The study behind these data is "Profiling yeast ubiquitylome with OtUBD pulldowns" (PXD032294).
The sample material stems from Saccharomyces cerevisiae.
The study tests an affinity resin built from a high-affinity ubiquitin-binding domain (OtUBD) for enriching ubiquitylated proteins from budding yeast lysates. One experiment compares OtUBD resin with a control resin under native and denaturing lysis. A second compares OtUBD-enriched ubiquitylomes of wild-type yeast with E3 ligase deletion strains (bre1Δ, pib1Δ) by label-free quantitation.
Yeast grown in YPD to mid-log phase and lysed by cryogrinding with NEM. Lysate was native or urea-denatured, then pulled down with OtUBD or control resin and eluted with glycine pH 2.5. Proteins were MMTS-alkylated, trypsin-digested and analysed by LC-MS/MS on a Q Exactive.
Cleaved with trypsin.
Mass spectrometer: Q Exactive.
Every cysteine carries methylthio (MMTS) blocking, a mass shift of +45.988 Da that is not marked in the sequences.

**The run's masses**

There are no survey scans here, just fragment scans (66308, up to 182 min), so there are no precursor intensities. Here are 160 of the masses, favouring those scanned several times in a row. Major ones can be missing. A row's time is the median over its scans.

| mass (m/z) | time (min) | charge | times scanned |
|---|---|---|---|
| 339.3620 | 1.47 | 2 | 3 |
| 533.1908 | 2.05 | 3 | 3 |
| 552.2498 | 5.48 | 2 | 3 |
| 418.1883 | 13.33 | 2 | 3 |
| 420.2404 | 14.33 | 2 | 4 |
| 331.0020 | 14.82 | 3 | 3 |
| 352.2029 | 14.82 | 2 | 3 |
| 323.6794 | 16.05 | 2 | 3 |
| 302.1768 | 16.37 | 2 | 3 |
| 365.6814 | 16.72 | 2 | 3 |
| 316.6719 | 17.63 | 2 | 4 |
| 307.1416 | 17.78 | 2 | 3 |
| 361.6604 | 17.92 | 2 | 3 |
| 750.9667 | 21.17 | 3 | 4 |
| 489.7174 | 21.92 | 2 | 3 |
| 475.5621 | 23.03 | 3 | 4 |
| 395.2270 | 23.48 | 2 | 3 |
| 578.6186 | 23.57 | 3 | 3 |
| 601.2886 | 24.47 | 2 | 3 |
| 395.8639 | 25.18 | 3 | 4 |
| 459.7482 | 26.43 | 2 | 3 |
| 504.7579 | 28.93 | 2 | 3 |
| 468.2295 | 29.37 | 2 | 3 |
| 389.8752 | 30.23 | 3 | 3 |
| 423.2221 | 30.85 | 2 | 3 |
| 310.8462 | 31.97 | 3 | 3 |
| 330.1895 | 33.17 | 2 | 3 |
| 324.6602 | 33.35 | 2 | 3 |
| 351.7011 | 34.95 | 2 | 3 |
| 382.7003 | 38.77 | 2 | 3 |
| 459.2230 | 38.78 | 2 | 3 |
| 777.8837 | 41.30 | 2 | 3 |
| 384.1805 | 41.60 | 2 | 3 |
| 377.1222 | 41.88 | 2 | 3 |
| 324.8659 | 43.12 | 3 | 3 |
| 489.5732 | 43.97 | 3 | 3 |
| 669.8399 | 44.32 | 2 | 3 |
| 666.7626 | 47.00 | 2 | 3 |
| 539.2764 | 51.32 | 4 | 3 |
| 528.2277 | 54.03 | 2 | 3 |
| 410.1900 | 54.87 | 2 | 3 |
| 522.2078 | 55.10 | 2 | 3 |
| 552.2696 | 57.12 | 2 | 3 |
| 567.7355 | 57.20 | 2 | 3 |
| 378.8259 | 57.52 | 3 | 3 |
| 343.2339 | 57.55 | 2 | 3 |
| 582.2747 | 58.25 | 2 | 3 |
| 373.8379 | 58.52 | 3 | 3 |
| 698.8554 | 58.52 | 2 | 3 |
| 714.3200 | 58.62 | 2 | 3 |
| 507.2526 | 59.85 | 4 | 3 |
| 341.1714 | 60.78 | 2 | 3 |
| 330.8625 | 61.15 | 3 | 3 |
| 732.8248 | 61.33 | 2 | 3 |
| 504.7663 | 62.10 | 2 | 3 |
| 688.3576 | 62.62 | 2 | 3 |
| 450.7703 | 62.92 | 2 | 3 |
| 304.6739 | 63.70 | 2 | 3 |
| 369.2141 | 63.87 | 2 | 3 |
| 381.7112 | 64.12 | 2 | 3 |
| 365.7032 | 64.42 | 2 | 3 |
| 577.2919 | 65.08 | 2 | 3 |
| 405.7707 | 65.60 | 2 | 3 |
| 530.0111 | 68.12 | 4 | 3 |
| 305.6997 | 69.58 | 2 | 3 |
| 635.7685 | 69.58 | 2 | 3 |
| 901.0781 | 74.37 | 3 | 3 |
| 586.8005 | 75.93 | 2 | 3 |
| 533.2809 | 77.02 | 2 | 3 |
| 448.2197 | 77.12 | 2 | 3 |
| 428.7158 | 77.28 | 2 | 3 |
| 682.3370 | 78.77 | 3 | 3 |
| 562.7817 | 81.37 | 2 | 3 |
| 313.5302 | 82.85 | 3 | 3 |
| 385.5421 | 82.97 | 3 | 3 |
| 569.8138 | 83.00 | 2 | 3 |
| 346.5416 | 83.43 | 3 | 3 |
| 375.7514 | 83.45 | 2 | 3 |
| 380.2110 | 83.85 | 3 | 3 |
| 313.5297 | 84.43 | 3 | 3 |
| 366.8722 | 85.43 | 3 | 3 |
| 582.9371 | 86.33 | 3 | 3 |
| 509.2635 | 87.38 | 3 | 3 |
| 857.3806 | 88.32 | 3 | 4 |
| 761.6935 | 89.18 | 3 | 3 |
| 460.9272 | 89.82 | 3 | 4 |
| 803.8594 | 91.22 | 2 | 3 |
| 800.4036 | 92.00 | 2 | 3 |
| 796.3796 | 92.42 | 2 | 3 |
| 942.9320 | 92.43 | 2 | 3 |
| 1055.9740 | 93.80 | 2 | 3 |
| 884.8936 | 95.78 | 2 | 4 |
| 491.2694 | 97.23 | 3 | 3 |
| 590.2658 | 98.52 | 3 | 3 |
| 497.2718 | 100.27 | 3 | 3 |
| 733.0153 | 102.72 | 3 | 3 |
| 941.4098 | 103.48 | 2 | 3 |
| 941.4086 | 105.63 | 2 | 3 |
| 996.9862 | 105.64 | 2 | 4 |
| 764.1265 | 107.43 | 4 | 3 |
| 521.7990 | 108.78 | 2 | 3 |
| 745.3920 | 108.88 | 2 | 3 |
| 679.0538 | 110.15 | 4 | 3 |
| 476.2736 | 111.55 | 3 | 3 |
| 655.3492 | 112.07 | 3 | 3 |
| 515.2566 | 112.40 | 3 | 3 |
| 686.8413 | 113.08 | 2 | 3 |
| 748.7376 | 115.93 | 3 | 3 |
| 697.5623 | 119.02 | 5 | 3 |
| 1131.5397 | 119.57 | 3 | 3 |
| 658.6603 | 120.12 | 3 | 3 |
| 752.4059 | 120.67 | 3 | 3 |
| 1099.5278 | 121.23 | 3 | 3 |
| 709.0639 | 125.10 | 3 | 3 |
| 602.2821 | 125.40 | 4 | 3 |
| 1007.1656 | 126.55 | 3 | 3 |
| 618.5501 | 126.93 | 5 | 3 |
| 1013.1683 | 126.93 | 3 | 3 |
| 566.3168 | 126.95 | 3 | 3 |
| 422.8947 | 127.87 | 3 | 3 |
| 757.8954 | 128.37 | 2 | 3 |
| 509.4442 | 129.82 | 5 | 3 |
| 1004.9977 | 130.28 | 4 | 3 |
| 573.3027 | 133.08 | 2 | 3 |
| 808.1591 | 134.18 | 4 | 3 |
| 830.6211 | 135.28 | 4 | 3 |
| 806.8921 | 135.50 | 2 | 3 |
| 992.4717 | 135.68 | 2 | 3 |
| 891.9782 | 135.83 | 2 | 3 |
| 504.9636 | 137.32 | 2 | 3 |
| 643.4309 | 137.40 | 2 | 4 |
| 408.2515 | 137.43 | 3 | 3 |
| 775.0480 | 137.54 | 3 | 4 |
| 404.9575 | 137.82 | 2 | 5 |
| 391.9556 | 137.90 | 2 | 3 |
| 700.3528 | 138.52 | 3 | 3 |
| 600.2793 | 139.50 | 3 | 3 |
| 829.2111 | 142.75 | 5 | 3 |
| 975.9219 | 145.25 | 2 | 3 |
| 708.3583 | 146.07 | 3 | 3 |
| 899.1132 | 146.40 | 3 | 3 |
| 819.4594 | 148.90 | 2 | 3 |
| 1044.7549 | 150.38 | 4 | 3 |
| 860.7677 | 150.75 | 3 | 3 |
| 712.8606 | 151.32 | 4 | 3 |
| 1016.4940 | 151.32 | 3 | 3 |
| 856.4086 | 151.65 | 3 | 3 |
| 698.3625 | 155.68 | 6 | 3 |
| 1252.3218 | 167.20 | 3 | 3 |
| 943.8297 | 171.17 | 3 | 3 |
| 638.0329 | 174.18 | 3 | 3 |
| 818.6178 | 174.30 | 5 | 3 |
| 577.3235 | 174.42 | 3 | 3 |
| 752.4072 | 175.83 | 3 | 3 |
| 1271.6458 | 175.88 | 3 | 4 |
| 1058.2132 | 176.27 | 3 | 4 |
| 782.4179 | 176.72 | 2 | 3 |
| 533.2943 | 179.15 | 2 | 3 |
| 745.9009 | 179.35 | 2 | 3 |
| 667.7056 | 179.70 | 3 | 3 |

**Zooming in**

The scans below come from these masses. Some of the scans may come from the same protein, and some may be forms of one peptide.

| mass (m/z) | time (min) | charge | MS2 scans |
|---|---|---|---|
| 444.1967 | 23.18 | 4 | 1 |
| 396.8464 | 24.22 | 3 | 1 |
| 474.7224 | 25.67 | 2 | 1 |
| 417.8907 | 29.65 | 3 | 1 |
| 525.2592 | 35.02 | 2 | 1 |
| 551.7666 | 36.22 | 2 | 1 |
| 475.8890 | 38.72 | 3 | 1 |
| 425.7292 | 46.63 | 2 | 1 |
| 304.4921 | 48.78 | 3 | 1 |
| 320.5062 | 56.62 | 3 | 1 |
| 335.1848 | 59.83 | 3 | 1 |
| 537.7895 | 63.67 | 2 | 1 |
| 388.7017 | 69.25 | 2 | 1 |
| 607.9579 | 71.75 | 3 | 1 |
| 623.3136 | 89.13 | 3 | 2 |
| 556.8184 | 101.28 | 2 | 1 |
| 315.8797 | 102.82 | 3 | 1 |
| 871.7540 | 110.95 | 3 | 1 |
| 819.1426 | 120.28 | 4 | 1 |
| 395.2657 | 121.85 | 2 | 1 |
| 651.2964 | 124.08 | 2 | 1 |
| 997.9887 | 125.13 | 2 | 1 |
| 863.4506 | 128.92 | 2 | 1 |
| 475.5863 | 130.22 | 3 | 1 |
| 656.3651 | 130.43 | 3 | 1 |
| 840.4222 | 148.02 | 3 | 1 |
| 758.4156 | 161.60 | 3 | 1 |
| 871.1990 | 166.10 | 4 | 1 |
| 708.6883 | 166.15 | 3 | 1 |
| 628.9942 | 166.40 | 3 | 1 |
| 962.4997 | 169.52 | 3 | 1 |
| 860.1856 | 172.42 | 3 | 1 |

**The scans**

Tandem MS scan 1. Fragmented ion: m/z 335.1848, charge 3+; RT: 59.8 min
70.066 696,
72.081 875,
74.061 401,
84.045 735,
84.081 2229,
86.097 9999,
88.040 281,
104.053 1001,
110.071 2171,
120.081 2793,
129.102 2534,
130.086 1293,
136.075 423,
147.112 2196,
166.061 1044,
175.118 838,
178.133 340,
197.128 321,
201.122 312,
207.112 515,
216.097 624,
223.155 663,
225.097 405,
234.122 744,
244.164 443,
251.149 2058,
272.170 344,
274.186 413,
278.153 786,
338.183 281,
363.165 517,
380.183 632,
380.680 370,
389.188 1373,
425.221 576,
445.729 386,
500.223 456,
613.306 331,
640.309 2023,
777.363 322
Peptide: LLHSQFMK
Conf.: 0.99
Fragment matches: {"y1 +K": 147.112, "y1++": 74.061, "y2 +M": 278.153, "y3 +F": 425.221, "y5 +SQ": 640.309, "y6 +H": 777.363, "y6++": 389.188, "y7++ +L": 445.729, "y1-H2O": 129.102, "y1-NH3": 130.086, "y6-H2O++": 380.183, "int SQ": 216.097, "int LH-CO": 223.155, "int HS": 225.097, "int LH": 251.149, "int LHS": 338.183, "int SQF": 363.165, "int HSQF": 500.223, "imm(Q-NH3)": 84.045, "imm(K-NH3)": 84.081, "imm(L/I)": 86.097, "imm(M)": 104.053, "imm(H)": 110.071, "imm(F)": 120.081}

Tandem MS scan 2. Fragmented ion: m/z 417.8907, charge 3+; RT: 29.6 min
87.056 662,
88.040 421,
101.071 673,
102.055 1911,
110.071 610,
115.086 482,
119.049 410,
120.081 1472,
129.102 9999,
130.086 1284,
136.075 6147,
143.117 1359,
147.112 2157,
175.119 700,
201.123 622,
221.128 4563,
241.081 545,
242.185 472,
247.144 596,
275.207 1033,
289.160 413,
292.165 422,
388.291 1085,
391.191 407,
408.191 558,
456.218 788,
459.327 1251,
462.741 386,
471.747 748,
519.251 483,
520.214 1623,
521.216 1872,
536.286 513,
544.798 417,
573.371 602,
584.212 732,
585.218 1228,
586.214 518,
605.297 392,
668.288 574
Peptide: YKEEENALKK
Conf.: 0.99
Fragment matches: {"y1 +K": 147.112, "y2 +K": 275.207, "y3 +L": 388.291, "y4 +A": 459.327, "y5 +N": 573.371, "y9++": 544.798, "b2 +YK": 292.165, "y1-H2O": 129.102, "y1-NH3": 130.086, "y8-H2O++": 471.747, "y9-NH3++": 536.286, "imm(N)": 87.056, "imm(E)": 102.055, "imm(Y)": 136.075}

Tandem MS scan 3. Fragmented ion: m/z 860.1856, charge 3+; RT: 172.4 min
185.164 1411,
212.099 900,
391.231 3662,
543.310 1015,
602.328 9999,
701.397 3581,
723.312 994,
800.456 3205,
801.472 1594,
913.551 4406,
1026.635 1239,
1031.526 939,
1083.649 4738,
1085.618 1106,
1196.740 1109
Peptide: AIPPHQLAIGTLGLLGLLVVPNPFK
Conf.: 0.90
Fragment matches: {"y3 +PFK": 391.231, "y5 +PN": 602.328, "y6 +V": 701.397, "y7 +V": 800.456, "y8 +L": 913.551, "y9 +L": 1026.635, "y10 +G": 1083.649, "y11 +L": 1196.740}

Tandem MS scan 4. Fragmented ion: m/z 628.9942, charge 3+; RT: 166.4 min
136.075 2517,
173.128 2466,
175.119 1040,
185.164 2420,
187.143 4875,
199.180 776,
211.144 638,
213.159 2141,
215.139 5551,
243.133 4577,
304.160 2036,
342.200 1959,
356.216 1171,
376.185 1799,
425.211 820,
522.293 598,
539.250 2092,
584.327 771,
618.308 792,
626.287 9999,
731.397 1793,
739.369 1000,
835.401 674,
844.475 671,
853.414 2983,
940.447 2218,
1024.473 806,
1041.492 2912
Peptide: LELLDFLTSNLSNYSR
Conf.: 0.99
Fragment matches: {"y1 +R": 175.119, "y3 +YS": 425.211, "y4 +N": 539.250, "y5 +S": 626.287, "y6 +L": 739.369, "y7 +N": 853.414, "y8 +S": 940.447, "y9 +T": 1041.492, "b2 +LE": 243.133, "b3 +L": 356.216, "b5 +LD": 584.327, "b6 +F": 731.397, "b7 +L": 844.475, "y7-H2O": 835.401, "y9-NH3": 1024.473, "a2": 215.139, "int LLD": 342.200, "int LDF": 376.185, "imm(Y)": 136.075}

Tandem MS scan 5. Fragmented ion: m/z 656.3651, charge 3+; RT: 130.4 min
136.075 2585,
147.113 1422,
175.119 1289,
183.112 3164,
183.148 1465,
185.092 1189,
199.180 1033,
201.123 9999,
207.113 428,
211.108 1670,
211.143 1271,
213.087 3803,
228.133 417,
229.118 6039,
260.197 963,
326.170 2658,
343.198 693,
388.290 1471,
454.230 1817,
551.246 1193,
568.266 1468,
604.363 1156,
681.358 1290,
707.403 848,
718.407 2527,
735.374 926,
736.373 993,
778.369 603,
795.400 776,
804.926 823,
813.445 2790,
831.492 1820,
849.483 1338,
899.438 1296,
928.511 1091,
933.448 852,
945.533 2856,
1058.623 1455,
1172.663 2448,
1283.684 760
Peptide: EVLPDLQNLNLNTDKLK
Conf.: 0.99
Fragment matches: {"y1 +K": 147.113, "y2 +L": 260.197, "y3 +K": 388.290, "y5 +TD": 604.363, "y6 +N": 718.407, "y7 +L": 831.492, "y8 +N": 945.533, "y9 +L": 1058.623, "y10 +N": 1172.663, "y12++ +LQ": 707.403, "y14++ +PD": 813.445, "b2 +EV": 229.118, "y8-NH3": 928.511, "y11-NH3": 1283.684, "y14-NH3++": 804.926, "b2-H2O": 211.108, "a2": 201.123, "int LP-CO": 183.148, "int PD-CO": 185.092, "int LP": 211.143, "int PD": 213.087, "int NL": 228.133, "int LPD": 326.170, "int PDLQ": 454.230, "int PDLQNL": 681.358}

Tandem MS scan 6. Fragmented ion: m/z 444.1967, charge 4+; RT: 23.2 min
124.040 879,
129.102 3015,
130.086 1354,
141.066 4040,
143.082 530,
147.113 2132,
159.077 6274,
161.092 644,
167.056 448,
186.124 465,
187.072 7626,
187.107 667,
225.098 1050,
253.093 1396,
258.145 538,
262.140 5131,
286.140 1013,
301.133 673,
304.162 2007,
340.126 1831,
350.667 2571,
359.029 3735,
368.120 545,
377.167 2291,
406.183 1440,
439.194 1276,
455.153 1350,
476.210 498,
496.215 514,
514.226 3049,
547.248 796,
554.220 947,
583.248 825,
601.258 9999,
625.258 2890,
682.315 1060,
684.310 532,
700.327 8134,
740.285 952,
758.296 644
Peptide: STSGKEDGNVDHAGDER
Conf.: 0.90
Fragment matches: {"y2 +ER": 304.162, "y4 +GD": 476.210, "y5 +A": 547.248, "y6 +H": 684.310, "a2": 161.092}

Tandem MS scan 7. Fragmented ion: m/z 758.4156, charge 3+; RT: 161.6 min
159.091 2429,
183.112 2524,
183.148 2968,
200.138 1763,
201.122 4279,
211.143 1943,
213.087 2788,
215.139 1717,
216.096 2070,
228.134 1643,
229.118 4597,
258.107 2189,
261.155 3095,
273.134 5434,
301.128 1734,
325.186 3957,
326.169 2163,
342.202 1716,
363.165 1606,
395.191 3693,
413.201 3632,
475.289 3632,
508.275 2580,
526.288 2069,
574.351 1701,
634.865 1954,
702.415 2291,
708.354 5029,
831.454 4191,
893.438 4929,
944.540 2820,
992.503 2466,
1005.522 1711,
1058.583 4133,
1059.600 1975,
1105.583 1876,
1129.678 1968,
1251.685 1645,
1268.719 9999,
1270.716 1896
Peptide: ETLSIFTNVPLNLEQVTLNK
Conf.: 0.90
Fragment matches: {"y2 +NK": 261.155, "y4 +TL": 475.289, "y5 +V": 574.351, "y6 +Q": 702.415, "y7 +E": 831.454, "y8 +L": 944.540, "y9 +N": 1058.583, "y11 +PL": 1268.719, "y11++": 634.865, "b9": 1005.522, "y11-NH3": 1251.685, "b2-H2O": 213.087, "b3-H2O": 326.169, "b4-H2O": 413.201, "b5-H2O": 526.288, "int LS-H2O": 183.112, "int PL-CO": 183.148, "int LN-CO": 200.138, "int LS": 201.122, "int PL": 211.143, "int TL": 215.139, "int TN": 216.096, "int LN": 228.134, "int EQ": 258.107, "int PLN": 325.186, "int FTN": 363.165}

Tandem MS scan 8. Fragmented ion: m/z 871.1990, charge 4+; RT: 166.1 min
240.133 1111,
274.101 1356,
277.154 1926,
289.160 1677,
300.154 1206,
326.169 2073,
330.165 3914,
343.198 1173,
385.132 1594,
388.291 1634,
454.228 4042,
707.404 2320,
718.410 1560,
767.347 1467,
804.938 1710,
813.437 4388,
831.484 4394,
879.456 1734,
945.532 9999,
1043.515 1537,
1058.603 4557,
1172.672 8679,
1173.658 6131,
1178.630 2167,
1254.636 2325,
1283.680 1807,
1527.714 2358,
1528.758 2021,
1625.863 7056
Compared with scan 5, this peptide measures about 1514.69 Da heavier. The peaks in common include that scan's y3, y6, y7, y8, y9, y10, y12++ and y14++.
Peptide: SIESGEFDFDLFKEVLPDLQNLNLNTDKLK
Conf.: 0.90
Fragment matches: {"y3 +KLK": 388.291, "y6 +NTD": 718.410, "y7 +L": 831.484, "y8 +N": 945.532, "y9 +L": 1058.603, "y10 +N": 1172.672, "y12++ +LQ": 707.404, "y14 +PD": 1625.863, "y14++": 813.437, "b3 +SIE": 330.165, "y11-NH3": 1283.680, "y14-NH3++": 804.938, "int ESG": 274.101, "int LPD": 326.169, "int PDLQ": 454.228}

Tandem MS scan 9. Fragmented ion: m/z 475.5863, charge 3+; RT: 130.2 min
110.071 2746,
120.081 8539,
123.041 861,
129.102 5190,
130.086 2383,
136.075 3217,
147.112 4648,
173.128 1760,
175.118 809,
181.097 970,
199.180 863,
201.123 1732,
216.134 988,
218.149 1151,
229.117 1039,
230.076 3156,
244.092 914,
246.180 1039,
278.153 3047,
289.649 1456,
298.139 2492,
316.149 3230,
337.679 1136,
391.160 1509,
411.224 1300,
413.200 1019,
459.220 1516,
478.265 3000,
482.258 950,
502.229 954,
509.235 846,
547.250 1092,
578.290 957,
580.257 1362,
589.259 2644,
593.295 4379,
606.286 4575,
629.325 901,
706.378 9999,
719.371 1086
Peptide: SKENFILDSLMK
Conf.: 0.99
Fragment matches: {"y1 +K": 147.112, "y2 +M": 278.153, "y4 +SL": 478.265, "y5 +D": 593.295, "y6 +L": 706.378, "b2 +SK": 216.134, "b4 +EN": 459.220, "b5 +F": 606.286, "b6 +I": 719.371, "y1-H2O": 129.102, "y1-NH3": 130.086, "b5-NH3": 589.259, "a5": 578.290, "int SL-CO": 173.128, "int SL": 201.123, "int LD": 229.117, "int EN": 244.092, "int LDS-H2O": 298.139, "int LDS": 316.149, "int ENF": 391.160, "imm(F)": 120.081}

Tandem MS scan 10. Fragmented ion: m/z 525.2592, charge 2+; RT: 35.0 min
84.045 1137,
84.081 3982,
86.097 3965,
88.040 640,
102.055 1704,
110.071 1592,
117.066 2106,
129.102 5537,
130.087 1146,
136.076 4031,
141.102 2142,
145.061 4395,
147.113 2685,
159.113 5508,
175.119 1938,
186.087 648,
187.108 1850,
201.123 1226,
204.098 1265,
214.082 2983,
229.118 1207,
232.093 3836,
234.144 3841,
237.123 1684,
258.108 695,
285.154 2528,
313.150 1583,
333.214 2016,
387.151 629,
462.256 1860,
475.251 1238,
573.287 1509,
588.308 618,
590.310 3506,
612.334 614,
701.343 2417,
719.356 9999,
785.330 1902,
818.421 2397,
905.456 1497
Peptide: SGSVEQEVSK
Conf.: 0.99
Fragment matches: {"y1 +K": 147.113, "y2 +S": 234.144, "y3 +V": 333.214, "y4 +E": 462.256, "y5 +Q": 590.310, "y6 +E": 719.356, "y7 +V": 818.421, "y8 +S": 905.456, "b2 +SG": 145.061, "b3 +S": 232.093, "y1-H2O": 129.102, "y1-NH3": 130.087, "y5-NH3": 573.287, "y6-H2O": 701.343, "b3-H2O": 214.082, "b4-H2O": 313.150, "a2": 117.066, "a3": 204.098, "int SV-CO": 159.113, "int SV": 187.108, "int VE-CO": 201.123, "int VE": 229.118, "int EQ": 258.108, "int EQE": 387.151, "imm(E-H2O)": 84.045, "imm(K-NH3)": 84.081, "imm(E)": 102.055}

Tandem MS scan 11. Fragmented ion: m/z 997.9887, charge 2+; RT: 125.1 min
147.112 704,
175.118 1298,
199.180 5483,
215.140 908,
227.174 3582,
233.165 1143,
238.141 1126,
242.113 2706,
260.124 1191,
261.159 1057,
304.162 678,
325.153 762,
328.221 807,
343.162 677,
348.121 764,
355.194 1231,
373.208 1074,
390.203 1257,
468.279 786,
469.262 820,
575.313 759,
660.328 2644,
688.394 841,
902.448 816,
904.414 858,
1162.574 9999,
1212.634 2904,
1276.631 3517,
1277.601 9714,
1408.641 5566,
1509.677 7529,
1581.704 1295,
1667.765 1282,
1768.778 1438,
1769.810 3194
Peptide: IITSATMDYPEINLEER
Conf.: 0.99
Fragment matches: {"y1 +R": 175.118, "y2 +E": 304.162, "y5 +NLE": 660.328, "y7 +EI": 902.448, "y9 +YP": 1162.574, "y10 +D": 1277.601, "y11 +M": 1408.641, "y12 +T": 1509.677, "y14 +SA": 1667.765, "y15 +T": 1768.778, "b2 +II": 227.174, "b3 +T": 328.221, "b5-H2O": 468.279, "a2": 199.180, "int IT": 215.140, "int TSA-H2O": 242.113, "int TSA": 260.124, "int TMD": 348.121, "int ITSA": 373.208}

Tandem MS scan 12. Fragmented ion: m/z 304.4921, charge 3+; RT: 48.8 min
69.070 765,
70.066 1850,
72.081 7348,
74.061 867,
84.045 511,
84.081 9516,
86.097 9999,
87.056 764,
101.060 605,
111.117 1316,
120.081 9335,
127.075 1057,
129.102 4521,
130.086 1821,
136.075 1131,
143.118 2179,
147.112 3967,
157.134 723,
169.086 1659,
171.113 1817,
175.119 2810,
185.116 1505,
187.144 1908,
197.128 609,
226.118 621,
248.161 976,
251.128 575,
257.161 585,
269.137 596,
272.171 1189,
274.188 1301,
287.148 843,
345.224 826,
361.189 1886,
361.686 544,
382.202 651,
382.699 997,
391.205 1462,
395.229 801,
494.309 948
Peptide: FSDKWTK
Conf.: 0.90
Fragment matches: {"y1 +K": 147.112, "y1++": 74.061, "y2 +T": 248.161, "y6++": 382.699, "y1-H2O": 129.102, "y1-NH3": 130.086, "imm(K-NH3)": 84.081, "imm(F)": 120.081}

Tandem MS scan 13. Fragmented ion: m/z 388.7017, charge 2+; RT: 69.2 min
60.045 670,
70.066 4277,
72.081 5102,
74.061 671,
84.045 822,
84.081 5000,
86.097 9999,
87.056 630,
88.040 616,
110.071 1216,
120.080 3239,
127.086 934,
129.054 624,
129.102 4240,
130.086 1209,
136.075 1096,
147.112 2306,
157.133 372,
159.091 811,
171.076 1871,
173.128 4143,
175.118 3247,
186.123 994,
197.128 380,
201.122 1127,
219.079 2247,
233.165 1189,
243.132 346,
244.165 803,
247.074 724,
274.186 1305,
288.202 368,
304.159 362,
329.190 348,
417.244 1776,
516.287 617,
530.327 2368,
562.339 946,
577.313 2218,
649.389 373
Peptide: unassigned

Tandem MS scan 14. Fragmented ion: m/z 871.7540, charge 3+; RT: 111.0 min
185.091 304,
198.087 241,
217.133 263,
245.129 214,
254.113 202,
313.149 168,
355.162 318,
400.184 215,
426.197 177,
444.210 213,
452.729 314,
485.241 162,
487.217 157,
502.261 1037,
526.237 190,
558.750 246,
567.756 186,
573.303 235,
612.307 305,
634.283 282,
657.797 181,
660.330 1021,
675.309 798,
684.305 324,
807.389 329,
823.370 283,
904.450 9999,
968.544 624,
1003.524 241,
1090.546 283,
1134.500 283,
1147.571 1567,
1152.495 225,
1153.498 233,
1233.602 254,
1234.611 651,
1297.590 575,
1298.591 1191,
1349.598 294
Peptide: SPTSNFTTNTTQSVGSVPFSAPTER
Conf.: 0.99
Fragment matches: {"y4": 502.261, "y5 +A": 573.303, "y6 +S": 660.330, "y7 +F": 807.389, "y8 +P": 904.450, "y8++": 452.729, "y9 +V": 1003.524, "y10 +S": 1090.546, "y11 +G": 1147.571, "b2 +SP": 185.091, "b5 +TSN": 487.217, "b6 +F": 634.283, "y4-NH3": 485.241, "y8-NH3++": 444.210, "b4-H2O": 355.162, "b11-H2O": 1134.500, "b13-H2O": 1349.598, "int PF-CO": 217.133, "int PF": 245.129, "int PTSN": 400.184}

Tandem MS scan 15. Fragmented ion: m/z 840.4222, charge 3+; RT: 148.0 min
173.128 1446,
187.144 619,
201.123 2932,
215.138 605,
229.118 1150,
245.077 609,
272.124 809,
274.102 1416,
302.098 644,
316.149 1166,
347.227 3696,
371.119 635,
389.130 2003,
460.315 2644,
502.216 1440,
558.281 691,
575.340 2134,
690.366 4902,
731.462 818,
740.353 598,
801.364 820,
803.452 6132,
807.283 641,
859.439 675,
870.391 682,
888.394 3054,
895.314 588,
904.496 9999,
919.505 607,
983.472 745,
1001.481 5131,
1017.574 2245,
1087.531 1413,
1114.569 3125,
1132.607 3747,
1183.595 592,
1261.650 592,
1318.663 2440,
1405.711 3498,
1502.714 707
Peptide: IKDAEEDSLLSGEDLTLDDISLK
Conf.: 0.99
Fragment matches: {"y3 +SLK": 347.227, "y4 +I": 460.315, "y5 +D": 575.340, "y6 +D": 690.366, "y7 +L": 803.452, "y8 +T": 904.496, "y9 +L": 1017.574, "y10 +D": 1132.607, "y11 +E": 1261.650, "y12 +G": 1318.663, "y13 +S": 1405.711, "b7": 801.364, "b8 +S": 888.394, "b9 +L": 1001.481, "b10 +L": 1114.569, "b8-H2O": 870.391, "b9-H2O": 983.472, "b11-H2O": 1183.595, "int SL-CO": 173.128, "int LT-CO": 187.144, "int SL": 201.123, "int LT": 215.138, "int DL": 229.118, "int ED": 245.077, "int SGE": 274.102, "int GED": 302.098, "int DSL": 316.149, "int SGED": 389.130}

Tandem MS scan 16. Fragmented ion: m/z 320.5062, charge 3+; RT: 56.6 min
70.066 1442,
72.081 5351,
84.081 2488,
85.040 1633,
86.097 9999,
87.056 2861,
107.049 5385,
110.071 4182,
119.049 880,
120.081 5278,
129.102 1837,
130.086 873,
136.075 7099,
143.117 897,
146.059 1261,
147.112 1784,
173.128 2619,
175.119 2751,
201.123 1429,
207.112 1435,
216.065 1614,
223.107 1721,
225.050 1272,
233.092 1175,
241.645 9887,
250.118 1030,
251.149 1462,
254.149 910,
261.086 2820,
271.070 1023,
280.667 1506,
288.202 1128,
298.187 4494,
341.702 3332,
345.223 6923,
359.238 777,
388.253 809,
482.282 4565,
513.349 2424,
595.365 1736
Peptide: NYSLHGLR
Conf.: 0.99
Fragment matches: {"y1 +R": 175.119, "y2 +L": 288.202, "y3 +G": 345.223, "y4 +H": 482.282, "y4++": 241.645, "y5 +L": 595.365, "y5++": 298.187, "y6++ +S": 341.702, "b2-NH3": 261.086, "a1": 87.056, "a2": 250.118, "int SL-CO": 173.128, "int SL": 201.123, "int LH": 251.149, "imm(L/I)": 86.097, "imm(H)": 110.071, "imm(Y)": 136.075}

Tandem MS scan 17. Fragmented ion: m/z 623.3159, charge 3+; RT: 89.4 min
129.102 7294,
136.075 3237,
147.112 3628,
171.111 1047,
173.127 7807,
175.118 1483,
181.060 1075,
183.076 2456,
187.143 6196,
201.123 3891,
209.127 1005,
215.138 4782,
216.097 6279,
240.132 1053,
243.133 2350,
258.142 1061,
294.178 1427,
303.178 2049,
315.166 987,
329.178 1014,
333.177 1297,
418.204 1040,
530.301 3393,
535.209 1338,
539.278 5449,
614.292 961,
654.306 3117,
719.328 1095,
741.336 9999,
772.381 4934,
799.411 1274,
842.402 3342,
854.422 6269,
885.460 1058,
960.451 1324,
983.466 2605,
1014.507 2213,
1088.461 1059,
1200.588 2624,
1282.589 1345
Peptide: SQLEKGEIELSDGSTFK
Conf.: 0.99
Fragment matches: {"y1 +K": 147.112, "y2 +F": 294.178, "y5 +GST": 539.278, "y6 +D": 654.306, "y7 +S": 741.336, "y8 +L": 854.422, "y9 +E": 983.466, "b2 +SQ": 216.097, "b3 +L": 329.178, "b7": 772.381, "b8 +I": 885.460, "b9 +E": 1014.507, "y1-H2O": 129.102, "int LS-CO": 173.127, "int LS": 201.123, "int LE-CO": 215.138, "int EK-H2O": 240.132, "int LE": 243.133, "int EK": 258.142, "int EKG": 315.166}

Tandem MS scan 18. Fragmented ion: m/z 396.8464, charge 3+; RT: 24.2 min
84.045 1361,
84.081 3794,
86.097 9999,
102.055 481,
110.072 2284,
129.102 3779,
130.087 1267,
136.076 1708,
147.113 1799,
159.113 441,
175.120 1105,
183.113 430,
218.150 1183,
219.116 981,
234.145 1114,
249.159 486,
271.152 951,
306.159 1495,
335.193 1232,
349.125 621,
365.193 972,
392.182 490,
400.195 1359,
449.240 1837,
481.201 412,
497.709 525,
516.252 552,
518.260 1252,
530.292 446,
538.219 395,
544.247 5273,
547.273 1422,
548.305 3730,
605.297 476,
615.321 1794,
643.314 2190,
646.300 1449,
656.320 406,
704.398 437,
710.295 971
Peptide: LNNHQM[Oxidation]EMR
Conf.: 0.95
Fragment matches: {"y1 +R": 175.120, "y2 +M": 306.159, "y5 +QM[Oxidation]E": 710.295, "y7++ +NH": 481.201, "y8++ +N": 538.219, "y5-CH4SO": 646.300, "imm(E-H2O)": 84.045, "imm(L/I)": 86.097, "imm(E)": 102.055, "imm(H)": 110.072}

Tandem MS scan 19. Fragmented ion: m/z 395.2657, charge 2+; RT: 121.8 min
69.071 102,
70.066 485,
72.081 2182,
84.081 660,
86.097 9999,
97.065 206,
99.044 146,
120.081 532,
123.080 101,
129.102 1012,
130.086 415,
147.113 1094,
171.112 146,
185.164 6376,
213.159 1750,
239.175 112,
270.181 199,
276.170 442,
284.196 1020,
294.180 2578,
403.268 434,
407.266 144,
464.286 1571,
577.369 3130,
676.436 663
Peptide: LVIGIFK
Conf.: 0.99
Fragment matches: {"y1 +K": 147.113, "y2 +F": 294.180, "y3 +I": 407.266, "y4 +G": 464.286, "y5 +I": 577.369, "y6 +V": 676.436, "b2 +LV": 213.159, "y1-H2O": 129.102, "y1-NH3": 130.086, "y2-H2O": 276.170, "a2": 185.164, "int IG": 171.112, "int VIG": 270.181, "int IGI": 284.196, "imm(V)": 72.081, "imm(K-NH3)": 84.081, "imm(L/I)": 86.097, "imm(F)": 120.081}

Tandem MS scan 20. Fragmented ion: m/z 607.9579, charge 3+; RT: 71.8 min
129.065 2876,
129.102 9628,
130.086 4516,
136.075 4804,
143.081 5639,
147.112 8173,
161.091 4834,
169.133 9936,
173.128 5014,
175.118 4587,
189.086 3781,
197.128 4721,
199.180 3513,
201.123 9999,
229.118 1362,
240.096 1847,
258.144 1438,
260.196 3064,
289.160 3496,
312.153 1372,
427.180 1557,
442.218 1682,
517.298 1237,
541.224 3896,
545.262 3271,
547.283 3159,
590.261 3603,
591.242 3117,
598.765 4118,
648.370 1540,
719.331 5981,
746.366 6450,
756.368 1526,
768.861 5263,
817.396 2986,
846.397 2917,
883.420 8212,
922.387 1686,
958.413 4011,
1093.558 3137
Peptide: STPVDDNPLHNDEQIK
Conf.: 0.99
Fragment matches: {"y1 +K": 147.112, "y2 +I": 260.196, "y4 +EQ": 517.298, "y6 +ND": 746.366, "y7 +H": 883.420, "y7++": 442.218, "y9 +PL": 1093.558, "y9++": 547.283, "y12++ +DDN": 719.331, "y13++ +V": 768.861, "y14++ +P": 817.396, "y14+++": 545.262, "b2 +ST": 189.086, "y1-H2O": 129.102, "y1-NH3": 130.086, "a2": 161.091, "a3": 258.144, "int PVD": 312.153, "int PVDD": 427.180, "int PVDDN": 541.224}

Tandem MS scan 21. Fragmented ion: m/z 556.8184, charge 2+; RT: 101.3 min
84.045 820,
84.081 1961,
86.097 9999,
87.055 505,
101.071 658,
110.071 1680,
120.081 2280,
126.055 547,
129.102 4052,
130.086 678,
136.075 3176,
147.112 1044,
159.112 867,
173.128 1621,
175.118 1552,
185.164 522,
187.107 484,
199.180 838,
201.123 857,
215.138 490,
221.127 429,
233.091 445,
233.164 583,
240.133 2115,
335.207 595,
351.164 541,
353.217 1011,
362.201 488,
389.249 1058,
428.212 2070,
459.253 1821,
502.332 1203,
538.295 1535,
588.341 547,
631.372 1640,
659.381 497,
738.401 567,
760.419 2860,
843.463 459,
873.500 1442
Peptide: [Gln->pyro-Glu]-QKIEEILTR
Conf.: 0.99
Fragment matches: {"y1 +R": 175.118, "y3 +LT": 389.249, "y4 +I": 502.332, "y5 +E": 631.372, "y6 +E": 760.419, "y7 +I": 873.500, "b2 +[Gln->pyro-Glu]-QK": 240.133, "b3 +I": 353.217, "b3-H2O": 335.207, "a1": 84.045, "int LT": 215.138, "imm(K-NH3)": 84.081, "imm(L/I)": 86.097, "imm(Q)": 101.071}

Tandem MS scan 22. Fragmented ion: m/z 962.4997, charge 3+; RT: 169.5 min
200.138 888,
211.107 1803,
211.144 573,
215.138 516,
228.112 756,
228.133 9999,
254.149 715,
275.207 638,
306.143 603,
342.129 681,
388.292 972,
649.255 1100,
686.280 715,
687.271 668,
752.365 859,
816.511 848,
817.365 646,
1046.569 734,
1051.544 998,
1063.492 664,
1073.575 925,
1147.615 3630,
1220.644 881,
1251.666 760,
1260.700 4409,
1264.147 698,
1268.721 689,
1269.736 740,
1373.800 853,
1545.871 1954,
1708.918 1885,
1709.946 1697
Peptide: LNMPDEFNTLYTAIITDDLDTVLKK with an M+2 precursor
Conf.: 0.90
Fragment matches: {"y2 +KK": 275.207, "y3 +L": 388.292, "y7": 816.511, "y9 +DD": 1046.569, "y10 +T": 1147.615, "y11 +I": 1260.700, "y14 +TAI": 1545.871, "y15 +Y": 1708.918, "b2 +LN": 228.133, "b2-NH3": 211.107, "a2": 200.138, "int TL": 215.138, "int PDE": 342.129}

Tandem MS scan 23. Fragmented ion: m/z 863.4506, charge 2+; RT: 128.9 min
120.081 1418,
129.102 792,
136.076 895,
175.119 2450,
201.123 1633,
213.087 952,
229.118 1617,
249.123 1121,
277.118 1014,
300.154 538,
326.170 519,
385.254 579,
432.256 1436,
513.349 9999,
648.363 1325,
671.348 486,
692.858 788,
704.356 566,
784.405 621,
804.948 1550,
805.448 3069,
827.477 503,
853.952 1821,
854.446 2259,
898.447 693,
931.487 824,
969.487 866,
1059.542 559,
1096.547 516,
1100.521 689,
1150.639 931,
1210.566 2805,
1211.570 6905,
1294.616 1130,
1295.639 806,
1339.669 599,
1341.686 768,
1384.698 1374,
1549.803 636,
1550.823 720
Against scan 5, this peptide measures about 241.19 Da lighter. Shared peaks include that scan's b2. Moved by the same mass, divided by the ion's charge: that scan's y8 to 704.356 (y6 here), y10 to 931.487 (y8 here), y14++ to 692.858 (y12++ here).
Peptide: EVLPDLQNLNLNTDK
Conf.: 0.90
Fragment matches: {"y6": 704.356, "y8 +NL": 931.487, "y9 +Q": 1059.542, "y12 +PDL": 1384.698, "y12++": 692.858, "b2 +EV": 229.118, "y1-H2O": 129.102, "a2": 201.123, "precursor-H2O++": 854.446}
Further peaks fit a co-eluting peptide: FETDLYESATSELMANHSVQTGR [z=3] - y1 175.119, b2 277.118, y7 784.405, y8 898.447, y9 969.487, y10 1100.521

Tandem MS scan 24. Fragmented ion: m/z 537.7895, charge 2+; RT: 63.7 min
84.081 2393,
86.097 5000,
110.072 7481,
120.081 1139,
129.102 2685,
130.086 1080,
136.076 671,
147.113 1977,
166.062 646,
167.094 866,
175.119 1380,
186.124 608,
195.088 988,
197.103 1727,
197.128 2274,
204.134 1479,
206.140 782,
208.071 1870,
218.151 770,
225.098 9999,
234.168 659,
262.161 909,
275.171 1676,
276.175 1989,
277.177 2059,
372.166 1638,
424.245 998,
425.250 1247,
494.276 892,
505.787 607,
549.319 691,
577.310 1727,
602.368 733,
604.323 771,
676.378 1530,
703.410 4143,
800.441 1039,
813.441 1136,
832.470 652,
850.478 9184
Peptide: SHFTNIISR
Conf.: 0.99
Fragment matches: {"y1 +R": 175.119, "y5": 602.368, "y6 +T": 703.410, "y7 +F": 850.478, "y8++ +H": 494.276, "b2 +SH": 225.098, "b3 +F": 372.166, "y7-H2O": 832.470, "a2": 197.103, "imm(L/I)": 86.097, "imm(H)": 110.072, "imm(F)": 120.081}

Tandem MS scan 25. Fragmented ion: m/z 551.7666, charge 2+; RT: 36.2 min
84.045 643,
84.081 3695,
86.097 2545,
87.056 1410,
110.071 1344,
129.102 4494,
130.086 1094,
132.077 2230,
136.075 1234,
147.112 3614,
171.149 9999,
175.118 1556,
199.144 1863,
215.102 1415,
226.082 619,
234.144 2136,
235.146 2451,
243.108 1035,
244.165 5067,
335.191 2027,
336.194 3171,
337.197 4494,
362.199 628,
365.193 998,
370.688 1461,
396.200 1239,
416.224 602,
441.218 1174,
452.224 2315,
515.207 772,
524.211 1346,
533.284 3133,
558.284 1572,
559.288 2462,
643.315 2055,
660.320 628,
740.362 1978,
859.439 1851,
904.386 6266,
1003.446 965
Peptide: VVDETDAEPK
Conf.: 0.99
Fragment matches: {"y1 +K": 147.112, "y2 +P": 244.165, "y6": 660.320, "y8 +DE": 904.386, "y9 +V": 1003.446, "b2 +VV": 199.144, "y1-H2O": 129.102, "y1-NH3": 130.086, "a2": 171.149, "imm(E-H2O)": 84.045, "imm(K-NH3)": 84.081}

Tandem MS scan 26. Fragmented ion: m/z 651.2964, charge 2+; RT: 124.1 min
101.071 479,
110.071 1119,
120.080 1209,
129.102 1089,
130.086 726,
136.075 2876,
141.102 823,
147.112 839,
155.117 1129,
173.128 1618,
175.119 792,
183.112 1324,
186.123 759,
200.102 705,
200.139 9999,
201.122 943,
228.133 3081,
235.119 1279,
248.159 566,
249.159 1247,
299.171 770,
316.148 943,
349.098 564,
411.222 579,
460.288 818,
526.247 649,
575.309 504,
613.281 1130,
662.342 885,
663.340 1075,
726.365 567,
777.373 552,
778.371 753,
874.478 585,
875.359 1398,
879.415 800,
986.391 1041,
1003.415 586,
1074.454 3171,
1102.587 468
Peptide: NIAQCLSDYTK
Conf.: 0.99
Fragment matches: {"y1 +K": 147.112, "y2 +T": 248.159, "y3 +Y": 411.222, "y4 +D": 526.247, "y5 +S": 613.281, "y6 +L": 726.365, "y7 +C": 875.359, "y8 +Q": 1003.415, "y9 +A": 1074.454, "b2 +NI": 228.133, "b3 +A": 299.171, "y1-H2O": 129.102, "y1-NH3": 130.086, "y8-NH3": 986.391, "a2": 200.139, "int LS-CO": 173.128, "int LS-H2O": 183.112, "int AQ": 200.102, "int LS": 201.122, "int LSD": 316.148, "int AQC": 349.098, "imm(Q)": 101.071, "imm(Y)": 136.075}

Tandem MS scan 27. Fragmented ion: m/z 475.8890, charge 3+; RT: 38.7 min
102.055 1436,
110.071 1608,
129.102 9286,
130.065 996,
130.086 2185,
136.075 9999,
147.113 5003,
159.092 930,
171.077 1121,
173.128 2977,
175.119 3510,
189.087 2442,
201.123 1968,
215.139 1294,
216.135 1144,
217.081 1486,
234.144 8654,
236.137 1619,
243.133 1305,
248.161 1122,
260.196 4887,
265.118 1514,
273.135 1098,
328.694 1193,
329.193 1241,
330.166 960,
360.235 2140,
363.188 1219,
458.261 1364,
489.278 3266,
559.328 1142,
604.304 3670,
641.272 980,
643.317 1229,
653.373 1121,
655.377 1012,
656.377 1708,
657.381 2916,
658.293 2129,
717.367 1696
Peptide: KNWNDYDEGKR with an M+1 precursor
Conf.: 0.99
Fragment matches: {"y1 +R": 175.119, "y3 +GK": 360.235, "y4 +E": 489.278, "y5 +D": 604.304, "b5": 658.293, "y4-H2O++": 236.137, "b5-NH3": 641.272, "imm(E)": 102.055, "imm(Y)": 136.075, "imm(W)": 159.092}

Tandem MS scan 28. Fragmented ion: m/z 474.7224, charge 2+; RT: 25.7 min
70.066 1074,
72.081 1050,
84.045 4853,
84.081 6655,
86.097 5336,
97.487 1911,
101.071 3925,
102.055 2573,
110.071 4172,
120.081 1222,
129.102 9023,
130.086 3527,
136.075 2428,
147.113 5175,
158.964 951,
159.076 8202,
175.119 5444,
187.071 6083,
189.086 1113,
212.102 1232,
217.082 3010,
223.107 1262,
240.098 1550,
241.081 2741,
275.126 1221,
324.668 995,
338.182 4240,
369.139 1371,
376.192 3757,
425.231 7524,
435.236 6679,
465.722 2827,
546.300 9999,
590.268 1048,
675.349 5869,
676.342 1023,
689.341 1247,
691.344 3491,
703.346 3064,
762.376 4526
Peptide: DASEAVNSR
Conf.: 0.99
Fragment matches: {"y1 +R": 175.119, "y3 +NS": 376.192, "y5 +AV": 546.300, "y6 +E": 675.349, "y7 +S": 762.376, "b2 +DA": 187.071, "a2": 159.076, "precursor-H2O++": 465.722, "imm(V)": 72.081, "imm(E-H2O)": 84.045, "imm(E)": 102.055}

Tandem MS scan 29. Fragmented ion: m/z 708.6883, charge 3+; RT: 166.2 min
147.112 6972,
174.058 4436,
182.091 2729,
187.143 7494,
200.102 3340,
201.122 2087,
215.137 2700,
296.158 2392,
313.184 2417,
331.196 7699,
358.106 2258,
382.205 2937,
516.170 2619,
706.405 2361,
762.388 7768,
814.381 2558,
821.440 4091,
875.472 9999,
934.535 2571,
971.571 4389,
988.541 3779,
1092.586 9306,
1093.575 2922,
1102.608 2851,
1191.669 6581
Peptide: [Acetyl]-MDSTGASQIVSALDVIYSPK
Conf.: 0.90
Fragment matches: {"y1 +K": 147.112, "y3 +SP": 331.196, "y6 +VIY": 706.405, "y7 +D": 821.440, "y8 +L": 934.535, "y10 +SA": 1092.586, "y11 +V": 1191.669, "b1 +[Acetyl]-M": 174.058, "y3-H2O": 313.184, "y9-NH3": 988.541, "b3-H2O": 358.106, "b5-H2O": 516.170}

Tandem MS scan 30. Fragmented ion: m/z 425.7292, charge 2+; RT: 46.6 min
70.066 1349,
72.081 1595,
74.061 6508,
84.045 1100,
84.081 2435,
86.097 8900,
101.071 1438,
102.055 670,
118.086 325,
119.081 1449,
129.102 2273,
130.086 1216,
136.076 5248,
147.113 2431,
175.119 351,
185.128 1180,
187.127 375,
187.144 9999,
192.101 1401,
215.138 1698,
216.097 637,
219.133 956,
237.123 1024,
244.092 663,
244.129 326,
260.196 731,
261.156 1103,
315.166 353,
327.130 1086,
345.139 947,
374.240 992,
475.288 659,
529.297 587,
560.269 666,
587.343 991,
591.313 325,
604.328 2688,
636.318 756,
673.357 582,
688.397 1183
Peptide: LTCINLK
Conf.: 0.65
Fragment matches: {"y1 +K": 147.113, "y2 +L": 260.196, "y3 +N": 374.240, "y5 +CI": 636.318, "b2 +LT": 215.138, "y1-H2O": 129.102, "y1-NH3": 130.086, "a2": 187.144, "imm(T)": 74.061, "imm(K-NH3)": 84.081, "imm(L/I)": 86.097}

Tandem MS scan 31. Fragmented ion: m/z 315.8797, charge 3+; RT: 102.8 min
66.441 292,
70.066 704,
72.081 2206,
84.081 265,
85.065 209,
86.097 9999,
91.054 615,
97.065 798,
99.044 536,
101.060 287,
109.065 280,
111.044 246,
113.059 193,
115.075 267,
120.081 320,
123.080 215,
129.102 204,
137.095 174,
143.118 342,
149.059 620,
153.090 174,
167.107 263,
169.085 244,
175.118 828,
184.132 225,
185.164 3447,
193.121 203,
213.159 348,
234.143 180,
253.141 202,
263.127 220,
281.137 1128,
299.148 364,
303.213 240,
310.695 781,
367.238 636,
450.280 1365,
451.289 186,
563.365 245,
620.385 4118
Relative to scan 19, the neutral mass is about 156.10 Da heavier. Shared peaks include scan 19's b2. Moved by the same mass: scan 19's y1 to 303.213 (y2 here), y2 to 450.280 (y3 here), y3 to 563.365 (y4 here), y4 to 620.385 (y5 here).
Peptide: LVIGIFKR
Conf.: 0.99
Fragment matches: {"y1 +R": 175.118, "y2 +K": 303.213, "y3 +F": 450.280, "y4 +I": 563.365, "y5 +G": 620.385, "y5++": 310.695, "y6++ +I": 367.238, "b2 +LV": 213.159, "a2": 185.164, "imm(V)": 72.081, "imm(K-NH3)": 84.081, "imm(L/I)": 86.097, "imm(F)": 120.081}

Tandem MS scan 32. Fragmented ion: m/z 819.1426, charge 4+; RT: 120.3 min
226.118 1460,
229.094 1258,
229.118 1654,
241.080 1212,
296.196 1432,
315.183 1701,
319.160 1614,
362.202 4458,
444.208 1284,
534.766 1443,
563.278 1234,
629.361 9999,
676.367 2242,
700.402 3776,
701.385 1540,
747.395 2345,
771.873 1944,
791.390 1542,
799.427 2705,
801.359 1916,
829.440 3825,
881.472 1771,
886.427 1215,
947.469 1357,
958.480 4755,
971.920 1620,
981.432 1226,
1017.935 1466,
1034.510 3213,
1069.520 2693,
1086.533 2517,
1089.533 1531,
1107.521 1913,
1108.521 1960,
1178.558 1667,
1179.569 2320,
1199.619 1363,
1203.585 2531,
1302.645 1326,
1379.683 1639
Peptide: YSNNFEGEAPHVYHEVSIIQEEAPAVSQK with an M+1 precursor
Conf.: 0.75
Other contenders: YSN[Deamidated]NFEGEAPHVYHEVSIIQEEAPAVSQK - 0.05; YSNN[Deamidated]FEGEAPHVYHEVSIIQEEAPAVSQK - 0.05
The extra dalton could be deamidation or an isotope peak.
Fragment matches, assuming the first: {"y3 +SQK": 362.202, "y6 +PAV": 629.361, "y6++": 315.183, "y7 +A": 700.402, "y8 +E": 829.440, "y9 +E": 958.480, "y10 +Q": 1086.533, "y11 +I": 1199.619, "y10-NH3": 1069.520, "y10-H2O++": 534.766, "b17-H2O++": 971.920, "int NN": 229.094, "int EV": 229.118}

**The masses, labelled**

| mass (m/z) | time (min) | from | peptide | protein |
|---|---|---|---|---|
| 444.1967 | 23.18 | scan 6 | STSGKEDGNVDHAGDER | MSN5 |
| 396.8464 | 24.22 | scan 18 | LNNHQM[Oxidation]EMR | MSN5 |
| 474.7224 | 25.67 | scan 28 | DASEAVNSR | ERP1 |
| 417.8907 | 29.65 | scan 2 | YKEEENALKK | CDC12 |
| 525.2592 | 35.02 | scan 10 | SGSVEQEVSK | BOI1 |
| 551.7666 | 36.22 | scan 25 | VVDETDAEPK | BNA1 |
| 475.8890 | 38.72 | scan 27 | KNWNDYDEGKR with an M+1 precursor | MSN5 |
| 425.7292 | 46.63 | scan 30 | LTCINLK (uncertain) | SHE4, if the peptide is right |
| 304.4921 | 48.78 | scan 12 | FSDKWTK | MSN5 |
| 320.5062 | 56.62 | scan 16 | NYSLHGLR | NUP192 |
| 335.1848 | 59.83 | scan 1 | LLHSQFMK | NUP192 |
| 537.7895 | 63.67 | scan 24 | SHFTNIISR | NUP192 |
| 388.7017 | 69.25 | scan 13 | unlabelled | - |
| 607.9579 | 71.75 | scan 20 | STPVDDNPLHNDEQIK | SHE4 |
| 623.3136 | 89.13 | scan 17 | SQLEKGEIELSDGSTFK | NUP192 |
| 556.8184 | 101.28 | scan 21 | [Gln->pyro-Glu]-QKIEEILTR | SHE4 |
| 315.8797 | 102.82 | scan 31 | LVIGIFKR | NUP192 |
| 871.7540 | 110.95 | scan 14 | SPTSNFTTNTTQSVGSVPFSAPTER | SEC3 |
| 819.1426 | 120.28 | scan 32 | YSNNFEGEAPHVYHEVSIIQEEAPAVSQK with an M+1 precursor (uncertain) | SEC3 |
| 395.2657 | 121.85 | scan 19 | LVIGIFK | NUP192 |
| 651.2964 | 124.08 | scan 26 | NIAQCLSDYTK | NUP192 |
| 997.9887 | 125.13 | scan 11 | IITSATMDYPEINLEER | MSN5 |
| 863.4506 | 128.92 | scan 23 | EVLPDLQNLNLNTDK | NUP192 |
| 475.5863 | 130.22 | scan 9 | SKENFILDSLMK | NUP192 |
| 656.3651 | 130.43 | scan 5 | EVLPDLQNLNLNTDKLK | NUP192 |
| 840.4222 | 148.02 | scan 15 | IKDAEEDSLLSGEDLTLDDISLK | NUP192 |
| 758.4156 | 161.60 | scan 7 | ETLSIFTNVPLNLEQVTLNK | NUP192 |
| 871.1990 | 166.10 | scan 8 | SIESGEFDFDLFKEVLPDLQNLNLNTDKLK | NUP192 |
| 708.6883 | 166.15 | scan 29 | [Acetyl]-MDSTGASQIVSALDVIYSPK | MSN5 |
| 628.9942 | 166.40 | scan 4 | LELLDFLTSNLSNYSR | NUP192 |
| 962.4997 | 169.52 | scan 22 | LNMPDEFNTLYTAIITDDLDTVLKK with an M+2 precursor | SRP72 |
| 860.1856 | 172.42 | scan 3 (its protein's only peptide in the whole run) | AIPPHQLAIGTLGLLGLLVVPNPFK | ATP19 (rests on one peptide) |

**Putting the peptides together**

- Scans 1, 4, 5, 7, 8, 9, 15, 16, 17, 19, 23, 24, 26 and 31: 14 peptides of Nucleoporin NUP192 (NUP192, P47054). These scans cover residues 14-43, 49-65, 254-261, 453-475, 557-567, 903-910, 1000-1015, 1211-1230, 1284-1292, 1470-1481 and 1636-1643 of its 1683 residues.
- Scans 6, 11, 12, 18, 27 and 29: 6 peptides of Protein MSN5 (MSN5, P52918). These scans cover residues 1-20, 73-83, 206-212, 586-602, 1016-1024 and 1163-1179 of its 1224 residues.
- Scans 14 and 32: 2 peptides of Exocyst complex component SEC3 (SEC3, P33332). These scans cover residues 260-284 and 568-596 of its 1336 residues.
- Scans 20 and 21: 2 peptides of SWI5-dependent HO expression protein 4 (SHE4, P51534). These scans cover residues 69-77 and 568-583 of its 789 residues. Scan 30 may belong here too.